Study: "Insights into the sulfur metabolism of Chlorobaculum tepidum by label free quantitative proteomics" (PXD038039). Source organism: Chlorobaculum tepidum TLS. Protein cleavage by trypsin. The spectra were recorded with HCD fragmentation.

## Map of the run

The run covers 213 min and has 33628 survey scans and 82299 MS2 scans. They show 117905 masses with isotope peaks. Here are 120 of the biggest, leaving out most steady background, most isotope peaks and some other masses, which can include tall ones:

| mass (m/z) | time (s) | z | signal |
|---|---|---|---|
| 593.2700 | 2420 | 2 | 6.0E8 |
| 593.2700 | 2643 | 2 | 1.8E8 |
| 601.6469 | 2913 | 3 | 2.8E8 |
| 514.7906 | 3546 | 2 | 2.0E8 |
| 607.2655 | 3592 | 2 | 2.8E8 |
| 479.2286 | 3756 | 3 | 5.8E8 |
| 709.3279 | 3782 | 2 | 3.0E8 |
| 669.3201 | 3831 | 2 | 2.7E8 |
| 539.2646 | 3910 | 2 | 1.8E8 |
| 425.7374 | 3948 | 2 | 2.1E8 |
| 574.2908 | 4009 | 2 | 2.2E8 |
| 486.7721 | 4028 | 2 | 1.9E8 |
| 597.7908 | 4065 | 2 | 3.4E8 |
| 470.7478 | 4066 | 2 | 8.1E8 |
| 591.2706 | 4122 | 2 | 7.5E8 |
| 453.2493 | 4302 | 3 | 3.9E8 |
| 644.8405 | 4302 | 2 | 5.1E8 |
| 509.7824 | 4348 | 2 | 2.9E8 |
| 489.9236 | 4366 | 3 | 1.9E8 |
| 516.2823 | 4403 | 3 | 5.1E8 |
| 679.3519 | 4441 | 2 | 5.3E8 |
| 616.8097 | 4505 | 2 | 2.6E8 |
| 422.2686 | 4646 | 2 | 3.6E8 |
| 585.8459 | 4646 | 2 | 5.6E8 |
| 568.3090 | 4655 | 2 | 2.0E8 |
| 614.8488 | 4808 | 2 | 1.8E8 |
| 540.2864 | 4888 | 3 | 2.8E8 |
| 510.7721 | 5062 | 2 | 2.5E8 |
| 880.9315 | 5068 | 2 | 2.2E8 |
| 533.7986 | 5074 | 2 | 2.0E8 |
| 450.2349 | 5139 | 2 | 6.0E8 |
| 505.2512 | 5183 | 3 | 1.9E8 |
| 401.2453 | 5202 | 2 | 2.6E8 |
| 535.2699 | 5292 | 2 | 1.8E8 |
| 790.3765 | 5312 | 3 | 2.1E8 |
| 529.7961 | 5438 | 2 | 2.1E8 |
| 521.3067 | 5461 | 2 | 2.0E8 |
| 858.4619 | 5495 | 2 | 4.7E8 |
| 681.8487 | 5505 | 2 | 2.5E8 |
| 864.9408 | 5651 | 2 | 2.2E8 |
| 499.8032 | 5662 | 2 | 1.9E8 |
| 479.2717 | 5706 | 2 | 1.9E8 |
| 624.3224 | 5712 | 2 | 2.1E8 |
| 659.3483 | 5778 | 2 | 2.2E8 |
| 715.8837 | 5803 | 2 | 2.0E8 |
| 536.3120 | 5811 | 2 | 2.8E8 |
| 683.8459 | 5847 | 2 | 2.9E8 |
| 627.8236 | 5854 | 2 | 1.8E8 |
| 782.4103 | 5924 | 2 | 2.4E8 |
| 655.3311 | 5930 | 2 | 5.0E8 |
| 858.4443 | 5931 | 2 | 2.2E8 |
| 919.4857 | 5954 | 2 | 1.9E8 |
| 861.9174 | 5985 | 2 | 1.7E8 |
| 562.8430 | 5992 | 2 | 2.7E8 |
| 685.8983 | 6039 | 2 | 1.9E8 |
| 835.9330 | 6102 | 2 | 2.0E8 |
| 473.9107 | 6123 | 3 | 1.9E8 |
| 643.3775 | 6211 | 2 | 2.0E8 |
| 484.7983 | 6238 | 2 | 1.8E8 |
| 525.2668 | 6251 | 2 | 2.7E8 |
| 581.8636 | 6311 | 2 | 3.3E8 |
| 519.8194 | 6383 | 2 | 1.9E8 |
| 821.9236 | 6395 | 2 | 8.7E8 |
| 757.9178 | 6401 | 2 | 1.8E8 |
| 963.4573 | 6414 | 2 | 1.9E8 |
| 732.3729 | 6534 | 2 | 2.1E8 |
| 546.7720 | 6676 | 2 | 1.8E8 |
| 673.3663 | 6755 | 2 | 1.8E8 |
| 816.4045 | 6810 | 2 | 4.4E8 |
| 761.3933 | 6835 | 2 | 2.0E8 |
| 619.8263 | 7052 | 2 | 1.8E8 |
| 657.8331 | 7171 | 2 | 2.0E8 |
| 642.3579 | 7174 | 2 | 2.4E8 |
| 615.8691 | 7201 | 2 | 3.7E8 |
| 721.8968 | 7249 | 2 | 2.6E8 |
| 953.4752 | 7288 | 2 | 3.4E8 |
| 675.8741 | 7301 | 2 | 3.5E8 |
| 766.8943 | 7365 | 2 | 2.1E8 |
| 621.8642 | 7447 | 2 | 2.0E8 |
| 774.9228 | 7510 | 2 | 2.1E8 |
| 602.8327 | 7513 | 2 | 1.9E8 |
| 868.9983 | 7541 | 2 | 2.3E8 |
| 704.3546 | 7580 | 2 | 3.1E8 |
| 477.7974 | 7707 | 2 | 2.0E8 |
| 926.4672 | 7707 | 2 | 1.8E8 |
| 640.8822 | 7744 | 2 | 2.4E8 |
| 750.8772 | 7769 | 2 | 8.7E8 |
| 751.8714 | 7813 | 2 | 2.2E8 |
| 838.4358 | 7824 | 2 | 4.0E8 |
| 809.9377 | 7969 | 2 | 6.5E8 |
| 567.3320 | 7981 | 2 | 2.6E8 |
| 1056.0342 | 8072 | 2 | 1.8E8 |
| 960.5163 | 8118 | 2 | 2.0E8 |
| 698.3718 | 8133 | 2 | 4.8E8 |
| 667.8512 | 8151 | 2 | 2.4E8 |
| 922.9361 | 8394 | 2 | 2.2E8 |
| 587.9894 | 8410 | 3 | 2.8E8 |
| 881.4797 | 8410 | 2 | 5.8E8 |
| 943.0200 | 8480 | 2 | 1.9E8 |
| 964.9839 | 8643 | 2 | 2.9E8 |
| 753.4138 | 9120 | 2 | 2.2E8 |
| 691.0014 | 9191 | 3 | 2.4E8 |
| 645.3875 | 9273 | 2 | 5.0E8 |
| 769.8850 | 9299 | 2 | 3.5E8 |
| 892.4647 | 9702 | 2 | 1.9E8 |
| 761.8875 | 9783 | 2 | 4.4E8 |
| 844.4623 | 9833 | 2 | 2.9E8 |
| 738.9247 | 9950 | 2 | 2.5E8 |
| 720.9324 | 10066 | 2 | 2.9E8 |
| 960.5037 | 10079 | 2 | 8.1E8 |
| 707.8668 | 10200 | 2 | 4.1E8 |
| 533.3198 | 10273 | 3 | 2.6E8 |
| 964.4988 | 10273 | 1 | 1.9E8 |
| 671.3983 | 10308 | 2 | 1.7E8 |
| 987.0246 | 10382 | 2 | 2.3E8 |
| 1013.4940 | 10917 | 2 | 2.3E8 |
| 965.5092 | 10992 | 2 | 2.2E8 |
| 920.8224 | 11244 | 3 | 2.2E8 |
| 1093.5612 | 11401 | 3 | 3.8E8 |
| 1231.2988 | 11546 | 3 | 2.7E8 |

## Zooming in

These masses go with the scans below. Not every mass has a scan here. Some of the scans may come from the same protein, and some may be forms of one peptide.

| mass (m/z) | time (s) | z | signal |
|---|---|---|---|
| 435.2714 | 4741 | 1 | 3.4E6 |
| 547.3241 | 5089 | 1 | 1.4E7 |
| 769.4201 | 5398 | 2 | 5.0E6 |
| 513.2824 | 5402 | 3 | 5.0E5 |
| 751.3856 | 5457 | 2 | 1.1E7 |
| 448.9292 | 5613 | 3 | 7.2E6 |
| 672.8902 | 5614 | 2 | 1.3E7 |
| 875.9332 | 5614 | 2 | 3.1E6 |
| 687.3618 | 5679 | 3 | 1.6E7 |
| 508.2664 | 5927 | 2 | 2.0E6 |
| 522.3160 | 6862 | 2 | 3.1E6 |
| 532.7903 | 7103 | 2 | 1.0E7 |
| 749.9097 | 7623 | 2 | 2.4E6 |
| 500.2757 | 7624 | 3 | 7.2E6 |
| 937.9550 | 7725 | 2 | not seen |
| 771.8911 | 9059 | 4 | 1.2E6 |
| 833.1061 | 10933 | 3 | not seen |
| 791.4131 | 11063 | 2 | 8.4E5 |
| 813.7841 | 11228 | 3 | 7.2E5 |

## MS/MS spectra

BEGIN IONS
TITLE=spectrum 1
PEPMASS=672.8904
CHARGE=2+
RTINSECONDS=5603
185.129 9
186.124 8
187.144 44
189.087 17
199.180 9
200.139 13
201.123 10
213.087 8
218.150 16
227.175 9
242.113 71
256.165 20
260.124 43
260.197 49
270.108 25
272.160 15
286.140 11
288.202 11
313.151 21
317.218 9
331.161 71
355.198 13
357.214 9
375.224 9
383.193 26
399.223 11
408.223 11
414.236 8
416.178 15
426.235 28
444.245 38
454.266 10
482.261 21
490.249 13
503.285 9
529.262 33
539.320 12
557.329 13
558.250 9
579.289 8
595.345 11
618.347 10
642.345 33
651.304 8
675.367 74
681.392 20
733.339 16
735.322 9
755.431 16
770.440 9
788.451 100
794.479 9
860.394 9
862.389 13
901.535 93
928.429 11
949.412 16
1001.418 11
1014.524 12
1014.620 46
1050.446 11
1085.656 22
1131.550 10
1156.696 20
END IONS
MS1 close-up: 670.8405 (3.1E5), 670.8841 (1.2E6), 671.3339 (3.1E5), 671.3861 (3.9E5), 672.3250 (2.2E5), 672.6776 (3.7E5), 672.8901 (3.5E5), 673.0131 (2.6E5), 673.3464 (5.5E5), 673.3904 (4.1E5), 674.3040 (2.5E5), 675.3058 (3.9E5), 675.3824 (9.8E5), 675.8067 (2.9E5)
Possible peptides:
- STAALIIGKDDIK (99%)
Protein: Magnesium-chelatase 67 kDa subunit (bchD, Q93SW0)
Fragment matches:
y2	260.197
y3	375.224
y4	490.249
y5	618.347
y6	675.367
y7	788.451
y8	901.535
y9	1014.620
y10	1085.656
y11	1156.696
b2	189.087
b3	260.124
b4	331.161
b5	444.245
b6	557.329
y3-H2O	357.214
y7-H2O	770.440
b3-H2O	242.113
b4-H2O	313.151
b5-H2O	426.235
b6-H2O	539.320
int(AL)	185.129
int(GK)	186.124
int(LI-CO)	199.180
int(LI)	227.175
int(AAL)	256.165
int(IGKD)	414.236
int(GKDD)	416.178
Looks chimeric with: AKPGDLVIATTSEDDDAVAK, 3+, precursor 672.68. Ions: b2 200.139, y2 218.150, y3 317.218, y5 503.285, b7 681.392, y7 733.339, b8 794.479, y9 949.412

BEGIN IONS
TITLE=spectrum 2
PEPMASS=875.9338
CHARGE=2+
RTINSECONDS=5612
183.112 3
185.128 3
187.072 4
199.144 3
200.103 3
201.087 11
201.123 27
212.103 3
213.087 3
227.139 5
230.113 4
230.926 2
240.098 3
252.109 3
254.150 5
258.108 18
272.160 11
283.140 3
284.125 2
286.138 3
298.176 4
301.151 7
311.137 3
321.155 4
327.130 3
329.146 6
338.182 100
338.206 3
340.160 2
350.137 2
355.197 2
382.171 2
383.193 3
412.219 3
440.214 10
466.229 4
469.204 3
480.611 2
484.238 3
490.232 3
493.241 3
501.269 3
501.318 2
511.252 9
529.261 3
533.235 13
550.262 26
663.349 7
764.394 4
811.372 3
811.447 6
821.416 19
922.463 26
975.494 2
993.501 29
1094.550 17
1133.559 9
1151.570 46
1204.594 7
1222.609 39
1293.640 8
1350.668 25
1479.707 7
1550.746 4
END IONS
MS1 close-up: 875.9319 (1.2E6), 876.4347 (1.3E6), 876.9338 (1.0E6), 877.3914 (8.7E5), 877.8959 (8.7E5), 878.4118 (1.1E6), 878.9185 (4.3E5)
Possible peptides:
- SLAEGAAGTATGTLPDYR (99%)
Protein: N(6)-L-threonylcarbamoyladenine synthase (CT0139, Q8KG29)
Fragment matches:
y2	338.182
y4	550.262
y5	663.349
y6	764.394
y7	821.416
y8	922.463
y9	993.501
y10	1094.550
y11	1151.570
y12	1222.609
y13	1293.640
y14	1350.668
y15	1479.707
y16	1550.746
b2	201.123
b3	272.160
b6	529.261
y2-NH3	321.155
y4-NH3	533.235
y9-H2O	975.494
y11-H2O	1133.559
y12-H2O	1204.594
b2-H2O	183.112
b3-H2O	254.150
b4-H2O	383.193
b5-H2O	440.214
b6-H2O	511.252
a6	501.269
int(LA)	185.128
int(EG)	187.072
int(GAA)	200.103
int(AE)	201.087
int(AGT-H2O)	212.103
int(PD)	213.087
int(AGT)	230.113
int(AEG-H2O)	240.098
int(AEG)	258.108
int(AAGT)	301.151
int(AEGA)	329.146

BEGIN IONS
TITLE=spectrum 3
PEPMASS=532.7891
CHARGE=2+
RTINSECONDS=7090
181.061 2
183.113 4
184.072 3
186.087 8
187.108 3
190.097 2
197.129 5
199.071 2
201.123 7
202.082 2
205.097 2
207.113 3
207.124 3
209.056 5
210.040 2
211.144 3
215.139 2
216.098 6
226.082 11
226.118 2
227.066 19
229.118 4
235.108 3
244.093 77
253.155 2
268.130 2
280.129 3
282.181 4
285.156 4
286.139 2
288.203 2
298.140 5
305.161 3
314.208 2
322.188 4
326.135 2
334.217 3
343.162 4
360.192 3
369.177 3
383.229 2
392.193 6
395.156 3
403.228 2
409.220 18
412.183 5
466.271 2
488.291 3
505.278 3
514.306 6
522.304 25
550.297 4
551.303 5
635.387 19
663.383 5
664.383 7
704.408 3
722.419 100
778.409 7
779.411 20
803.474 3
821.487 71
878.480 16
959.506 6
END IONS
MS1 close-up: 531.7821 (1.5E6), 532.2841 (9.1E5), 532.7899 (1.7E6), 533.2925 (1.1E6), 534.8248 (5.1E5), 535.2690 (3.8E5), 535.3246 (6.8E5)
Possible peptides:
- DQVSLISFR (99%)
Protein: Magnesium-chelatase 67 kDa subunit (bchD, Q93SW0)
Fragment matches:
y2	322.188
y3	409.220
y4	522.304
y5	635.387
y6	722.419
y7	821.487
b2	244.093
b3	343.162
y2-NH3	305.161
y3-NH3	392.193
y4-NH3	505.278
y6-H2O	704.408
y7-H2O	803.474
y8-H2O^2+	466.271
b2-H2O	226.082
b2-NH3	227.066
b3-NH3	326.135
b4-H2O	412.183
a2	216.098
int(SL-H2O)	183.113
int(VS)	187.108
int(SL)	201.123
int(SF-CO)	207.113
int(SF)	235.108
int(SLI)	314.208
Looks chimeric with: NAVDLFIDR, 2+, precursor 531.78. Ions: b2 186.087, b3 285.156, y3 403.228, y4 550.297, y5 663.383, y6 778.409

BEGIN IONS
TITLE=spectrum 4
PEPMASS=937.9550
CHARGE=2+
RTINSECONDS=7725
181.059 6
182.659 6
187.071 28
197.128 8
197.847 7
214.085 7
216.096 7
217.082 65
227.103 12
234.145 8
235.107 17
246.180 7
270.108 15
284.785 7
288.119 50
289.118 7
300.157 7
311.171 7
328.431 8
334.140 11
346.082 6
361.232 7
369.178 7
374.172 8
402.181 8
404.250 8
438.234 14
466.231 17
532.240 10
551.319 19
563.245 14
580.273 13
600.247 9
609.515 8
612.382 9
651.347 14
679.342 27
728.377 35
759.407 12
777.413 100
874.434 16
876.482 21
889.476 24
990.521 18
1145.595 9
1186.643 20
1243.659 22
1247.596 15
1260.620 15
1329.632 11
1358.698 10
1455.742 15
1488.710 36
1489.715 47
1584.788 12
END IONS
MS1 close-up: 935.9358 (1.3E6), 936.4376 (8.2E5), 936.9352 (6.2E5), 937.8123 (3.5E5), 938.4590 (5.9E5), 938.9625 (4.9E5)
Possible peptides:
- SEAVPMDQQPFELVER (90%)
Protein: S-adenosylmethionine synthase, archaeal-type (CT0540, Q8KEZ2)
Fragment matches:
y7	889.476
y9	1145.595
y10	1260.620
y12	1488.710
b2	217.082
b3	288.119
b3-H2O	270.108
b4-H2O	369.178
b5-H2O	466.231
int(EAV)	300.157
int(PFE)	374.172
int(PMDQQ)	600.247
y12 13C	1489.715

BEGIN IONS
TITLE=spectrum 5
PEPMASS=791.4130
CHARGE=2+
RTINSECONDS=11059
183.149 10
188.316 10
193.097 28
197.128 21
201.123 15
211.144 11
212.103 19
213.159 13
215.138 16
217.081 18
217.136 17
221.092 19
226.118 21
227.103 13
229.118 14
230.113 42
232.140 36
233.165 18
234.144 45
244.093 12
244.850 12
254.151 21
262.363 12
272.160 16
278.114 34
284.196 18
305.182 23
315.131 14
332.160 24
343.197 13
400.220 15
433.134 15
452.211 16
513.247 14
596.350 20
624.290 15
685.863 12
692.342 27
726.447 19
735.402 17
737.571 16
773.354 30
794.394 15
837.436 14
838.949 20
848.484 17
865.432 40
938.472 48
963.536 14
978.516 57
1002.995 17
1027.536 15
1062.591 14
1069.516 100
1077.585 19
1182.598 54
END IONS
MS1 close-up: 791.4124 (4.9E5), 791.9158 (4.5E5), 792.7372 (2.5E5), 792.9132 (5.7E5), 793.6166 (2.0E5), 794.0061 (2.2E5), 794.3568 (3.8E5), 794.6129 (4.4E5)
Possible peptides:
- GITQIMFVMITDGR (90%)
Protein: Magnesium-chelatase 67 kDa subunit (bchD, Q93SW0)
Fragment matches:
y2	232.140
y6	692.342
y8	938.472
y9	1069.516
y10	1182.598
b3	272.160
b4	400.220
b3-H2O	254.151
int(ITQ)	343.197

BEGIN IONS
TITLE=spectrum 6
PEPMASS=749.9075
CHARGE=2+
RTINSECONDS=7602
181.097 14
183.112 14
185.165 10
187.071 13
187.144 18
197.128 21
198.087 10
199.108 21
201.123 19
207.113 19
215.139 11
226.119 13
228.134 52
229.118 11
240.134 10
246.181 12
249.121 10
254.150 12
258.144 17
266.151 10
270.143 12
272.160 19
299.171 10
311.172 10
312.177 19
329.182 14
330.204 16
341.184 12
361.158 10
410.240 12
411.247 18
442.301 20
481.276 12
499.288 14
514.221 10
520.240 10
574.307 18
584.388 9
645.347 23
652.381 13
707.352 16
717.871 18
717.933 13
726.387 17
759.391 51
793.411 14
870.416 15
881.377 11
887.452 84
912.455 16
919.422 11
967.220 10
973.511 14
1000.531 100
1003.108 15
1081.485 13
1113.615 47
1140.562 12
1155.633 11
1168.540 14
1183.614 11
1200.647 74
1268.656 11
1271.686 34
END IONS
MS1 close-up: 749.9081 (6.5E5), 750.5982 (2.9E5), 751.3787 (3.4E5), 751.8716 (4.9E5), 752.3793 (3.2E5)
Possible peptides:
- GAVASLLQNAYVHR (99%)
Protein: Magnesium-chelatase 67 kDa subunit (bchD, Q93SW0)
Fragment matches:
y2	312.177
y3	411.247
y4	574.307
y5	645.347
y6	759.391
y7	887.452
y8	1000.531
y9	1113.615
y10	1200.647
y11	1271.686
b3	228.134
b4	299.171
b6	499.288
y7-NH3	870.416
y10-NH3	1183.614
b6-H2O	481.276
int(SL-H2O)	183.112
int(SL)	201.123
int(VAS-H2O)	240.134
int(ASL-H2O)	254.150
int(VAS)	258.144
int(ASL)	272.160
int(AVAS)	329.182

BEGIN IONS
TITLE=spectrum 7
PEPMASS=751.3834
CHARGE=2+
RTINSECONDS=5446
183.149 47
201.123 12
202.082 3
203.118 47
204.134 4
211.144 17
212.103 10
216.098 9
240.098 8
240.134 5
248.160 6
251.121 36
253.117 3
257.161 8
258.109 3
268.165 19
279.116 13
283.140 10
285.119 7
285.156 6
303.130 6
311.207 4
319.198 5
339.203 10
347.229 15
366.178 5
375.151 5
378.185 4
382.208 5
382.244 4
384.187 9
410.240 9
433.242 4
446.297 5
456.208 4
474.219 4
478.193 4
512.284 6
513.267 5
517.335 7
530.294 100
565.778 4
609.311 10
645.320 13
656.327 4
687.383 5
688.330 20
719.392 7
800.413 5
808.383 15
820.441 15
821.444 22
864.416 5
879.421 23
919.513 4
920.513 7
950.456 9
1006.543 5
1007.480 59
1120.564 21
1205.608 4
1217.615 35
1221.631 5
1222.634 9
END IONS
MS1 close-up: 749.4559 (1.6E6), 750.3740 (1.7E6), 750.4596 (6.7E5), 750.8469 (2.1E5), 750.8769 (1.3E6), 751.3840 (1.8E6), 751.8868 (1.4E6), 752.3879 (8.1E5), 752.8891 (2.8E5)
Possible peptides:
- GNIPLGAAYDPNATK (99%)
Protein: Magnesium-chelatase 67 kDa subunit (bchD, Q93SW0)
Fragment matches:
y2	248.160
y3	319.198
y4	433.242
y5	530.294
y6	645.320
y7	808.383
y8	879.421
y9	950.456
y10	1007.480
y11	1120.564
y12	1217.615
y12^2+	609.311
b3	285.156
b4	382.208
y5-H2O	512.284
y5-NH3	513.267
a3	257.161
int(IP-CO)	183.149
int(IP)	211.144
int(PN)	212.103
int(PLG)	268.165
int(PNA)	283.140
int(PLGA)	339.203
int(PNAT)	384.187
int(PLGAA)	410.240

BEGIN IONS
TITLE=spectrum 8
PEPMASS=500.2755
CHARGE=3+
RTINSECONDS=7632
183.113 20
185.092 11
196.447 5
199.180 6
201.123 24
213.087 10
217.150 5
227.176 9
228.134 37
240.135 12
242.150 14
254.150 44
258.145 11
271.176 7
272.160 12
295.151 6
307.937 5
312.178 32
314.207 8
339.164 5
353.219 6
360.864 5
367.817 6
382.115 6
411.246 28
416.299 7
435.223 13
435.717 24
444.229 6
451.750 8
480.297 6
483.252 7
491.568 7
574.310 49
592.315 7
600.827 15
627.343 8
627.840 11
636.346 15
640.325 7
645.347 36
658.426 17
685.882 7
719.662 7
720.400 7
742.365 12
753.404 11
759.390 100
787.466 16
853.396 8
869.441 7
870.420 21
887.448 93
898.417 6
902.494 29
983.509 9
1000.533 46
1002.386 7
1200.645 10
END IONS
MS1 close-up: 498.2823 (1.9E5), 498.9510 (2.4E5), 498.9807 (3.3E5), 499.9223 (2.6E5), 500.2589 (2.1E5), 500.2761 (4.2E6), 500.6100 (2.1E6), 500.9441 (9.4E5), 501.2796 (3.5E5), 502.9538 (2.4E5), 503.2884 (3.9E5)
The same neutral mass as scan 6, in a different charge state. Recurring here: that scan's y2, y3, y4, y5, y6, y7, y8 and y10.
Possible peptides:
- GAVASLLQNAYVHR (99%)
Protein: Magnesium-chelatase 67 kDa subunit (bchD, Q93SW0)
Fragment matches:
y2	312.178
y3	411.246
y4	574.310
y5	645.347
y6	759.390
y7	887.448
y7^2+	444.229
y8	1000.533
y10	1200.645
y10^2+	600.827
y11^2+	636.346
y12^2+	685.882
b3	228.134
y2-NH3	295.151
y6-NH3	742.365
y7-NH3	870.420
y7-NH3^2+	435.717
y8-NH3	983.509
y10-NH3^2+	592.315
y11-H2O^2+	627.343
int(SL-H2O)	183.113
int(LL-CO)	199.180
int(SL)	201.123
int(LL)	227.176
int(VAS-H2O)	240.135
int(LQ)	242.150
int(ASL-H2O)	254.150
int(VAS)	258.145
int(ASL)	272.160
int(SLL)	314.207
y11-H2O^2+ 13C	627.840

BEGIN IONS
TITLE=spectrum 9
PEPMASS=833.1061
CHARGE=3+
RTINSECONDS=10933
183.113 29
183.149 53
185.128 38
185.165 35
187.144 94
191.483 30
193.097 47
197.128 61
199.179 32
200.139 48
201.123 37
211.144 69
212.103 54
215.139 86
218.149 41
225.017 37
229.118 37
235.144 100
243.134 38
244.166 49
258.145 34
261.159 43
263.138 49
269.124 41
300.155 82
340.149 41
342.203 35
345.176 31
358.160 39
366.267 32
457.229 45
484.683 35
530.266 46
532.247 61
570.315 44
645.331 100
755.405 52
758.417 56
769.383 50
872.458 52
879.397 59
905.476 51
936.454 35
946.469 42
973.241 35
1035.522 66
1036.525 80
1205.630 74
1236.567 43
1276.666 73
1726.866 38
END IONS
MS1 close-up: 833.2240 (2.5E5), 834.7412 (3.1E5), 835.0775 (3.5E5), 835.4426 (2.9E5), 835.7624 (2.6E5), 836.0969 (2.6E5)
Possible peptides:
- ELDVLPTGGGTPLASALLTGWETAK (90%)
Protein: Magnesium-chelatase 67 kDa subunit (bchD, Q93SW0)
Fragment matches:
y2	218.149
y8	905.476
b2	243.134
b3	358.160
b4	457.229
b5	570.315
y2-H2O	200.139
y2-NH3	201.123
b3-H2O	340.149
a2	215.139

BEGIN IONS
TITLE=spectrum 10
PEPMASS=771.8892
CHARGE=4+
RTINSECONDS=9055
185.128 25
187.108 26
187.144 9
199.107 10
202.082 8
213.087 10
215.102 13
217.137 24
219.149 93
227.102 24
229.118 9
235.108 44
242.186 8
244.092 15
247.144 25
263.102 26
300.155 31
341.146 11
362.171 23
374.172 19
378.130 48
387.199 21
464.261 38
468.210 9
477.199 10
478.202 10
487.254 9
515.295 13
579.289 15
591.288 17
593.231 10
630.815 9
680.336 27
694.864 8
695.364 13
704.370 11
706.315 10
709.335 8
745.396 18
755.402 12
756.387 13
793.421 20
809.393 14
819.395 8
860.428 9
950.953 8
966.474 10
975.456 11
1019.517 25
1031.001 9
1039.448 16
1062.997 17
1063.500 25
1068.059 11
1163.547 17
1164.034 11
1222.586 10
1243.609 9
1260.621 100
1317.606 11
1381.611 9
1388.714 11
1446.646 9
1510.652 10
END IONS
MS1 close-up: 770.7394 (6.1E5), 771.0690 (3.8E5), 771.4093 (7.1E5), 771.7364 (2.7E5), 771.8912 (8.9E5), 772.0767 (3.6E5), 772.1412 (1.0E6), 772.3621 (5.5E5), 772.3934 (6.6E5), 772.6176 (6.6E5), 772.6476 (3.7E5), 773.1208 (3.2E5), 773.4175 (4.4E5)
Possible peptides:
- FVDPDQHLLFQNEIKPGSPELTDAFAR (90%)
Protein: S-adenosylmethionine synthase, archaeal-type (CT0540, Q8KEZ2)
Fragment matches:
y4	464.261
y5	579.289
y6	680.336
y7	793.421
y9	1019.517
y12	1260.621
y12^2+	630.815
y13	1388.714
y13^2+	694.864
b2	247.144
b3	362.171
a2	219.149
int(PDQ)	341.146
int(PGSPE)	468.210
int(PDQH)	478.202
int(PDQHL)	591.288
int(PDQHLL)	704.370
y13^2+ 13C	695.364
Looks chimeric with: AIDFDVVSNPEFLKEGDAVDDFM(+15.99)KPDR, 4+, precursor 772.12. Ions: b2 185.128, b3 300.155, y3 387.199, y4 515.295, y6 809.393, y8 1039.448, y12 1381.611, y13 1510.652

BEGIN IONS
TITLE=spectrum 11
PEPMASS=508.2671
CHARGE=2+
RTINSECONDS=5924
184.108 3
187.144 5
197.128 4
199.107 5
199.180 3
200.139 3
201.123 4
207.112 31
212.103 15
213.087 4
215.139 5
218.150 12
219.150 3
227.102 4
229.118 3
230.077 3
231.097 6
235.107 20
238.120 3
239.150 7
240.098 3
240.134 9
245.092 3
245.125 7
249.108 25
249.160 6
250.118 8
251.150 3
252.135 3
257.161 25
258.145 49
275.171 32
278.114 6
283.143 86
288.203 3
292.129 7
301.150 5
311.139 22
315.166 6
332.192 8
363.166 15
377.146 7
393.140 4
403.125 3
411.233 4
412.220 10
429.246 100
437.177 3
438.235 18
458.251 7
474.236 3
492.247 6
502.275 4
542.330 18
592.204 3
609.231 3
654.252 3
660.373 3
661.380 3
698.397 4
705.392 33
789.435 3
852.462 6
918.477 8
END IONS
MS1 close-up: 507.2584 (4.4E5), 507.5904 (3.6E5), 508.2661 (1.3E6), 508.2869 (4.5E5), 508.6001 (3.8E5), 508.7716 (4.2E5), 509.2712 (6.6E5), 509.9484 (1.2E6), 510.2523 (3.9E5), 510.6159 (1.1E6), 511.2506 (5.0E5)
Possible peptides:
- YFYLPNAK (99%)
Protein: Magnesium-chelatase 67 kDa subunit (bchD, Q93SW0)
Fragment matches:
y2	218.150
y3	332.192
y4	429.246
y5	542.330
y6	705.392
y7	852.462
b2	311.139
y2-H2O	200.139
y2-NH3	201.123
y3-NH3	315.166
y4-H2O	411.233
y4-NH3	412.220
a2	283.143
int(PN-CO)	184.108
int(PN)	212.103

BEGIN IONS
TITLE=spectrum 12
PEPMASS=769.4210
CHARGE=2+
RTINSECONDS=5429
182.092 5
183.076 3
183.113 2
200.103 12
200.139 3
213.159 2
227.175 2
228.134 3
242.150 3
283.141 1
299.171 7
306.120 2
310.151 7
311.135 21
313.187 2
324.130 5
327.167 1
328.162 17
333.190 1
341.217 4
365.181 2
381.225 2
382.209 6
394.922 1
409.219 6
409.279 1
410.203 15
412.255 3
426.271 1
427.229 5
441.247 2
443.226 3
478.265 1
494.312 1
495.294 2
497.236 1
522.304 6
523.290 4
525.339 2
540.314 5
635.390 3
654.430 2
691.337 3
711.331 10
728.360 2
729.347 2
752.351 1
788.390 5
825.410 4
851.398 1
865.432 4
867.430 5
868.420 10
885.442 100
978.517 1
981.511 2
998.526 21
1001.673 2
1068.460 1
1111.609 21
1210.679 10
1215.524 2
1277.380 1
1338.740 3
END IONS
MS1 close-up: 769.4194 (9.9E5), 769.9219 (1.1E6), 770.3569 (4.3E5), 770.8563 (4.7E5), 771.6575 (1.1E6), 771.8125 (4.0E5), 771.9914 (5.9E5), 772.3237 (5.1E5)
Possible peptides:
- QAQVLLPPSQSVDR (99%)
Protein: Magnesium-chelatase 67 kDa subunit (bchD, Q93SW0)
Fragment matches:
y6	691.337
y7	788.390
y8	885.442
y8^2+	443.226
y9	998.526
y10	1111.609
y11	1210.679
y12	1338.740
b2	200.103
b3	328.162
b4	427.229
b5	540.314
y8-H2O	867.430
y8-NH3	868.420
b2-H2O	182.092
b2-NH3	183.076
b3-H2O	310.151
b3-NH3	311.135
b4-H2O	409.219
b4-NH3	410.203
b5-H2O	522.304
b5-NH3	523.290
b6-H2O	635.390
int(QV-CO)	200.139
int(VL)	213.159
int(LL)	227.175
int(QV)	228.134
int(AQV)	299.171
int(QVL)	341.217
int(AQVL)	412.255
int(PPSQS)	497.236

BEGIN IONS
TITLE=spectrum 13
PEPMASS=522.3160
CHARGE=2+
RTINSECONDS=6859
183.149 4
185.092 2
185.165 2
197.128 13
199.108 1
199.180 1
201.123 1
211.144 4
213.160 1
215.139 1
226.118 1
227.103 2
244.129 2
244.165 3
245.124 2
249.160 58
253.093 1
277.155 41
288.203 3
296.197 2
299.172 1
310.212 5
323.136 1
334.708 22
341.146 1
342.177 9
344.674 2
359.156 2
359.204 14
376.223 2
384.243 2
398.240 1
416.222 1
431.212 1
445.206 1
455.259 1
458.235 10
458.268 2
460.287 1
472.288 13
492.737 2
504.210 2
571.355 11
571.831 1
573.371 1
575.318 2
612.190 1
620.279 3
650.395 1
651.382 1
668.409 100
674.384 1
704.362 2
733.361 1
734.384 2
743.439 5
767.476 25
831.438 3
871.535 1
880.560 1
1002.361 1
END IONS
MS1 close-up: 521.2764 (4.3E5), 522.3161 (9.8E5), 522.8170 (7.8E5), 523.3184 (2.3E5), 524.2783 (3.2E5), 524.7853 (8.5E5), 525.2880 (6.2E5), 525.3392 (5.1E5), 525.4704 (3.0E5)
Possible peptides:
- YIVPVIPSR (99%)
Protein: N(6)-L-threonylcarbamoyladenine synthase (CT0139, Q8KG29)
Fragment matches:
y3	359.204
y4	472.288
y5	571.355
y6	668.409
y6^2+	334.708
y7	767.476
y7^2+	384.243
y8	880.560
b2	277.155
b3	376.223
y2-NH3	245.124
y3-NH3	342.177
y6-H2O	650.395
y6-NH3	651.382
a2	249.160
int(IP-CO)	183.149
int(PS)	185.092
int(IV-CO)	185.165
int(VP)	197.128
int(IP)	211.144
int(IV)	213.160
int(VPV)	296.197
int(IVP)	310.212

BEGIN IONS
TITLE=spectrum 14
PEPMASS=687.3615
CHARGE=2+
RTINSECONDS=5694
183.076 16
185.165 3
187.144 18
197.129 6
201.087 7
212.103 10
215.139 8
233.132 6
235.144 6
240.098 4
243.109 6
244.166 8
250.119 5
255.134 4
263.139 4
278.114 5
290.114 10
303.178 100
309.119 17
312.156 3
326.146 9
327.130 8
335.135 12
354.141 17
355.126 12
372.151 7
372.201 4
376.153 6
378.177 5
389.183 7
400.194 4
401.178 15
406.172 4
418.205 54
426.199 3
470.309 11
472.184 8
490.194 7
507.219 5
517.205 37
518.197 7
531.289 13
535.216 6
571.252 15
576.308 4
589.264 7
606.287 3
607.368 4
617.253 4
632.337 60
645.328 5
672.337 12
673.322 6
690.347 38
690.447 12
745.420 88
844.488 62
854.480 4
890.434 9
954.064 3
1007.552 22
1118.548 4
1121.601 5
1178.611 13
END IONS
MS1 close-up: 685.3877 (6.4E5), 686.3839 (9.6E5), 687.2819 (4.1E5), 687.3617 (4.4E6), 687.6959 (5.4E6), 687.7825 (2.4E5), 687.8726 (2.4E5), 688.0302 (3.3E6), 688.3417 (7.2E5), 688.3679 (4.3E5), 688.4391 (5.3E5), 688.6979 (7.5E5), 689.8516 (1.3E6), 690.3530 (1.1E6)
Possible peptides: no reliable match

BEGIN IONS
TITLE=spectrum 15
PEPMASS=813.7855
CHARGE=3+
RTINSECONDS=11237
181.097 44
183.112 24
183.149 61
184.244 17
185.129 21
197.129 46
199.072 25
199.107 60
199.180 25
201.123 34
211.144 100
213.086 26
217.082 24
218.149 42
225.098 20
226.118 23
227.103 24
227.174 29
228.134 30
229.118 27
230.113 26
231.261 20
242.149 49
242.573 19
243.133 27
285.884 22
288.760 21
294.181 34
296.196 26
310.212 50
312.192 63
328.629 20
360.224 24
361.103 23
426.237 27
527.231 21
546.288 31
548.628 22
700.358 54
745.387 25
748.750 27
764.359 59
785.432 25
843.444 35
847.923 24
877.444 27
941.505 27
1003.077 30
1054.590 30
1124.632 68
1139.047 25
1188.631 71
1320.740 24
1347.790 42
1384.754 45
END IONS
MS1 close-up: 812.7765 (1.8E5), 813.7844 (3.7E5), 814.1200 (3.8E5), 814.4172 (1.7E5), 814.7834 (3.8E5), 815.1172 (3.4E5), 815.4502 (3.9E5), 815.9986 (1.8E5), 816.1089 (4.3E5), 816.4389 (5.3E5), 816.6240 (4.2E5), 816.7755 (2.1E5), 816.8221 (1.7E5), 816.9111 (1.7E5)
Possible peptides:
- GIAFGADLPLVPVPTLLAM(+15.99)ADAAAK via the M+1 peak (90%)
Protein: N(6)-L-threonylcarbamoyladenine synthase (CT0139, Q8KG29)
Fragment matches:
y2	218.149
y4	360.224
y6	546.288
y8	764.359
y9	877.444
y12	1188.631
y14	1384.754
b3	242.149
b8	745.387
b11	1054.590
y2-NH3	201.123
y8-CH4SO	700.358
y12-CH4SO	1124.632
int(PVP)	294.181
int(VPV)	296.196
int(PLV)	310.212
int(PTL)	312.192

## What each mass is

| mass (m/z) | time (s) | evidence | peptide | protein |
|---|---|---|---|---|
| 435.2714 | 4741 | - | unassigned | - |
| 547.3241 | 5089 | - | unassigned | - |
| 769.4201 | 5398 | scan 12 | QAQVLLPPSQSVDR | bchD |
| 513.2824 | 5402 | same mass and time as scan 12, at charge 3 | QAQVLLPPSQSVDR | bchD |
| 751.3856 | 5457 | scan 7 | GNIPLGAAYDPNATK | bchD |
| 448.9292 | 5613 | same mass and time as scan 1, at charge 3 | STAALIIGKDDIK | bchD |
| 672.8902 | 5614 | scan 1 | STAALIIGKDDIK | bchD |
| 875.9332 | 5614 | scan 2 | SLAEGAAGTATGTLPDYR | N(6)-L-threonylcarbamoyladenine synthase (Q8KG29) |
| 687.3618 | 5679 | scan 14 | unassigned | - |
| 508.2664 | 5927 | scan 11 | YFYLPNAK | bchD |
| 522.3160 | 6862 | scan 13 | YIVPVIPSR | N(6)-L-threonylcarbamoyladenine synthase (Q8KG29) |
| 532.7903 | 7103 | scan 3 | DQVSLISFR | bchD |
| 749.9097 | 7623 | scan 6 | GAVASLLQNAYVHR | bchD |
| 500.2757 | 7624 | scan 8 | GAVASLLQNAYVHR | bchD |
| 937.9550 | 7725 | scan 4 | SEAVPMDQQPFELVER | S-adenosylmethionine synthase, archaeal-type (Q8KEZ2) |
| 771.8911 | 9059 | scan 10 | FVDPDQHLLFQNEIKPGSPELTDAFAR | S-adenosylmethionine synthase, archaeal-type (Q8KEZ2) |
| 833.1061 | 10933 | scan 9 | ELDVLPTGGGTPLASALLTGWETAK | bchD |
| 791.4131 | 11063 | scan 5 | GITQIMFVMITDGR | bchD |
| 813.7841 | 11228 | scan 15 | GIAFGADLPLVPVPTLLAM(+15.99)ADAAAK via the M+1 peak | N(6)-L-threonylcarbamoyladenine synthase (Q8KG29) |

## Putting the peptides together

- Scans 1, 3, 5, 6, 7, 8, 9, 11 and 12: 8 peptides of Magnesium-chelatase 67 kDa subunit (bchD, Q93SW0). These scans cover residues 409-421, 453-475, 478-491, 495-519, 525-553 and 603-610 of its 620 residues.
- Scans 2, 13 and 15: 3 peptides of N(6)-L-threonylcarbamoyladenine synthase (CT0139, Q8KG29). These scans cover residues 80-104, 110-118 and 197-214 of its 224 residues.
- Scans 4 and 10: 2 peptides of S-adenosylmethionine synthase, archaeal-type (CT0540, Q8KEZ2). These scans cover residues 12-27 and 124-150 of its 404 residues.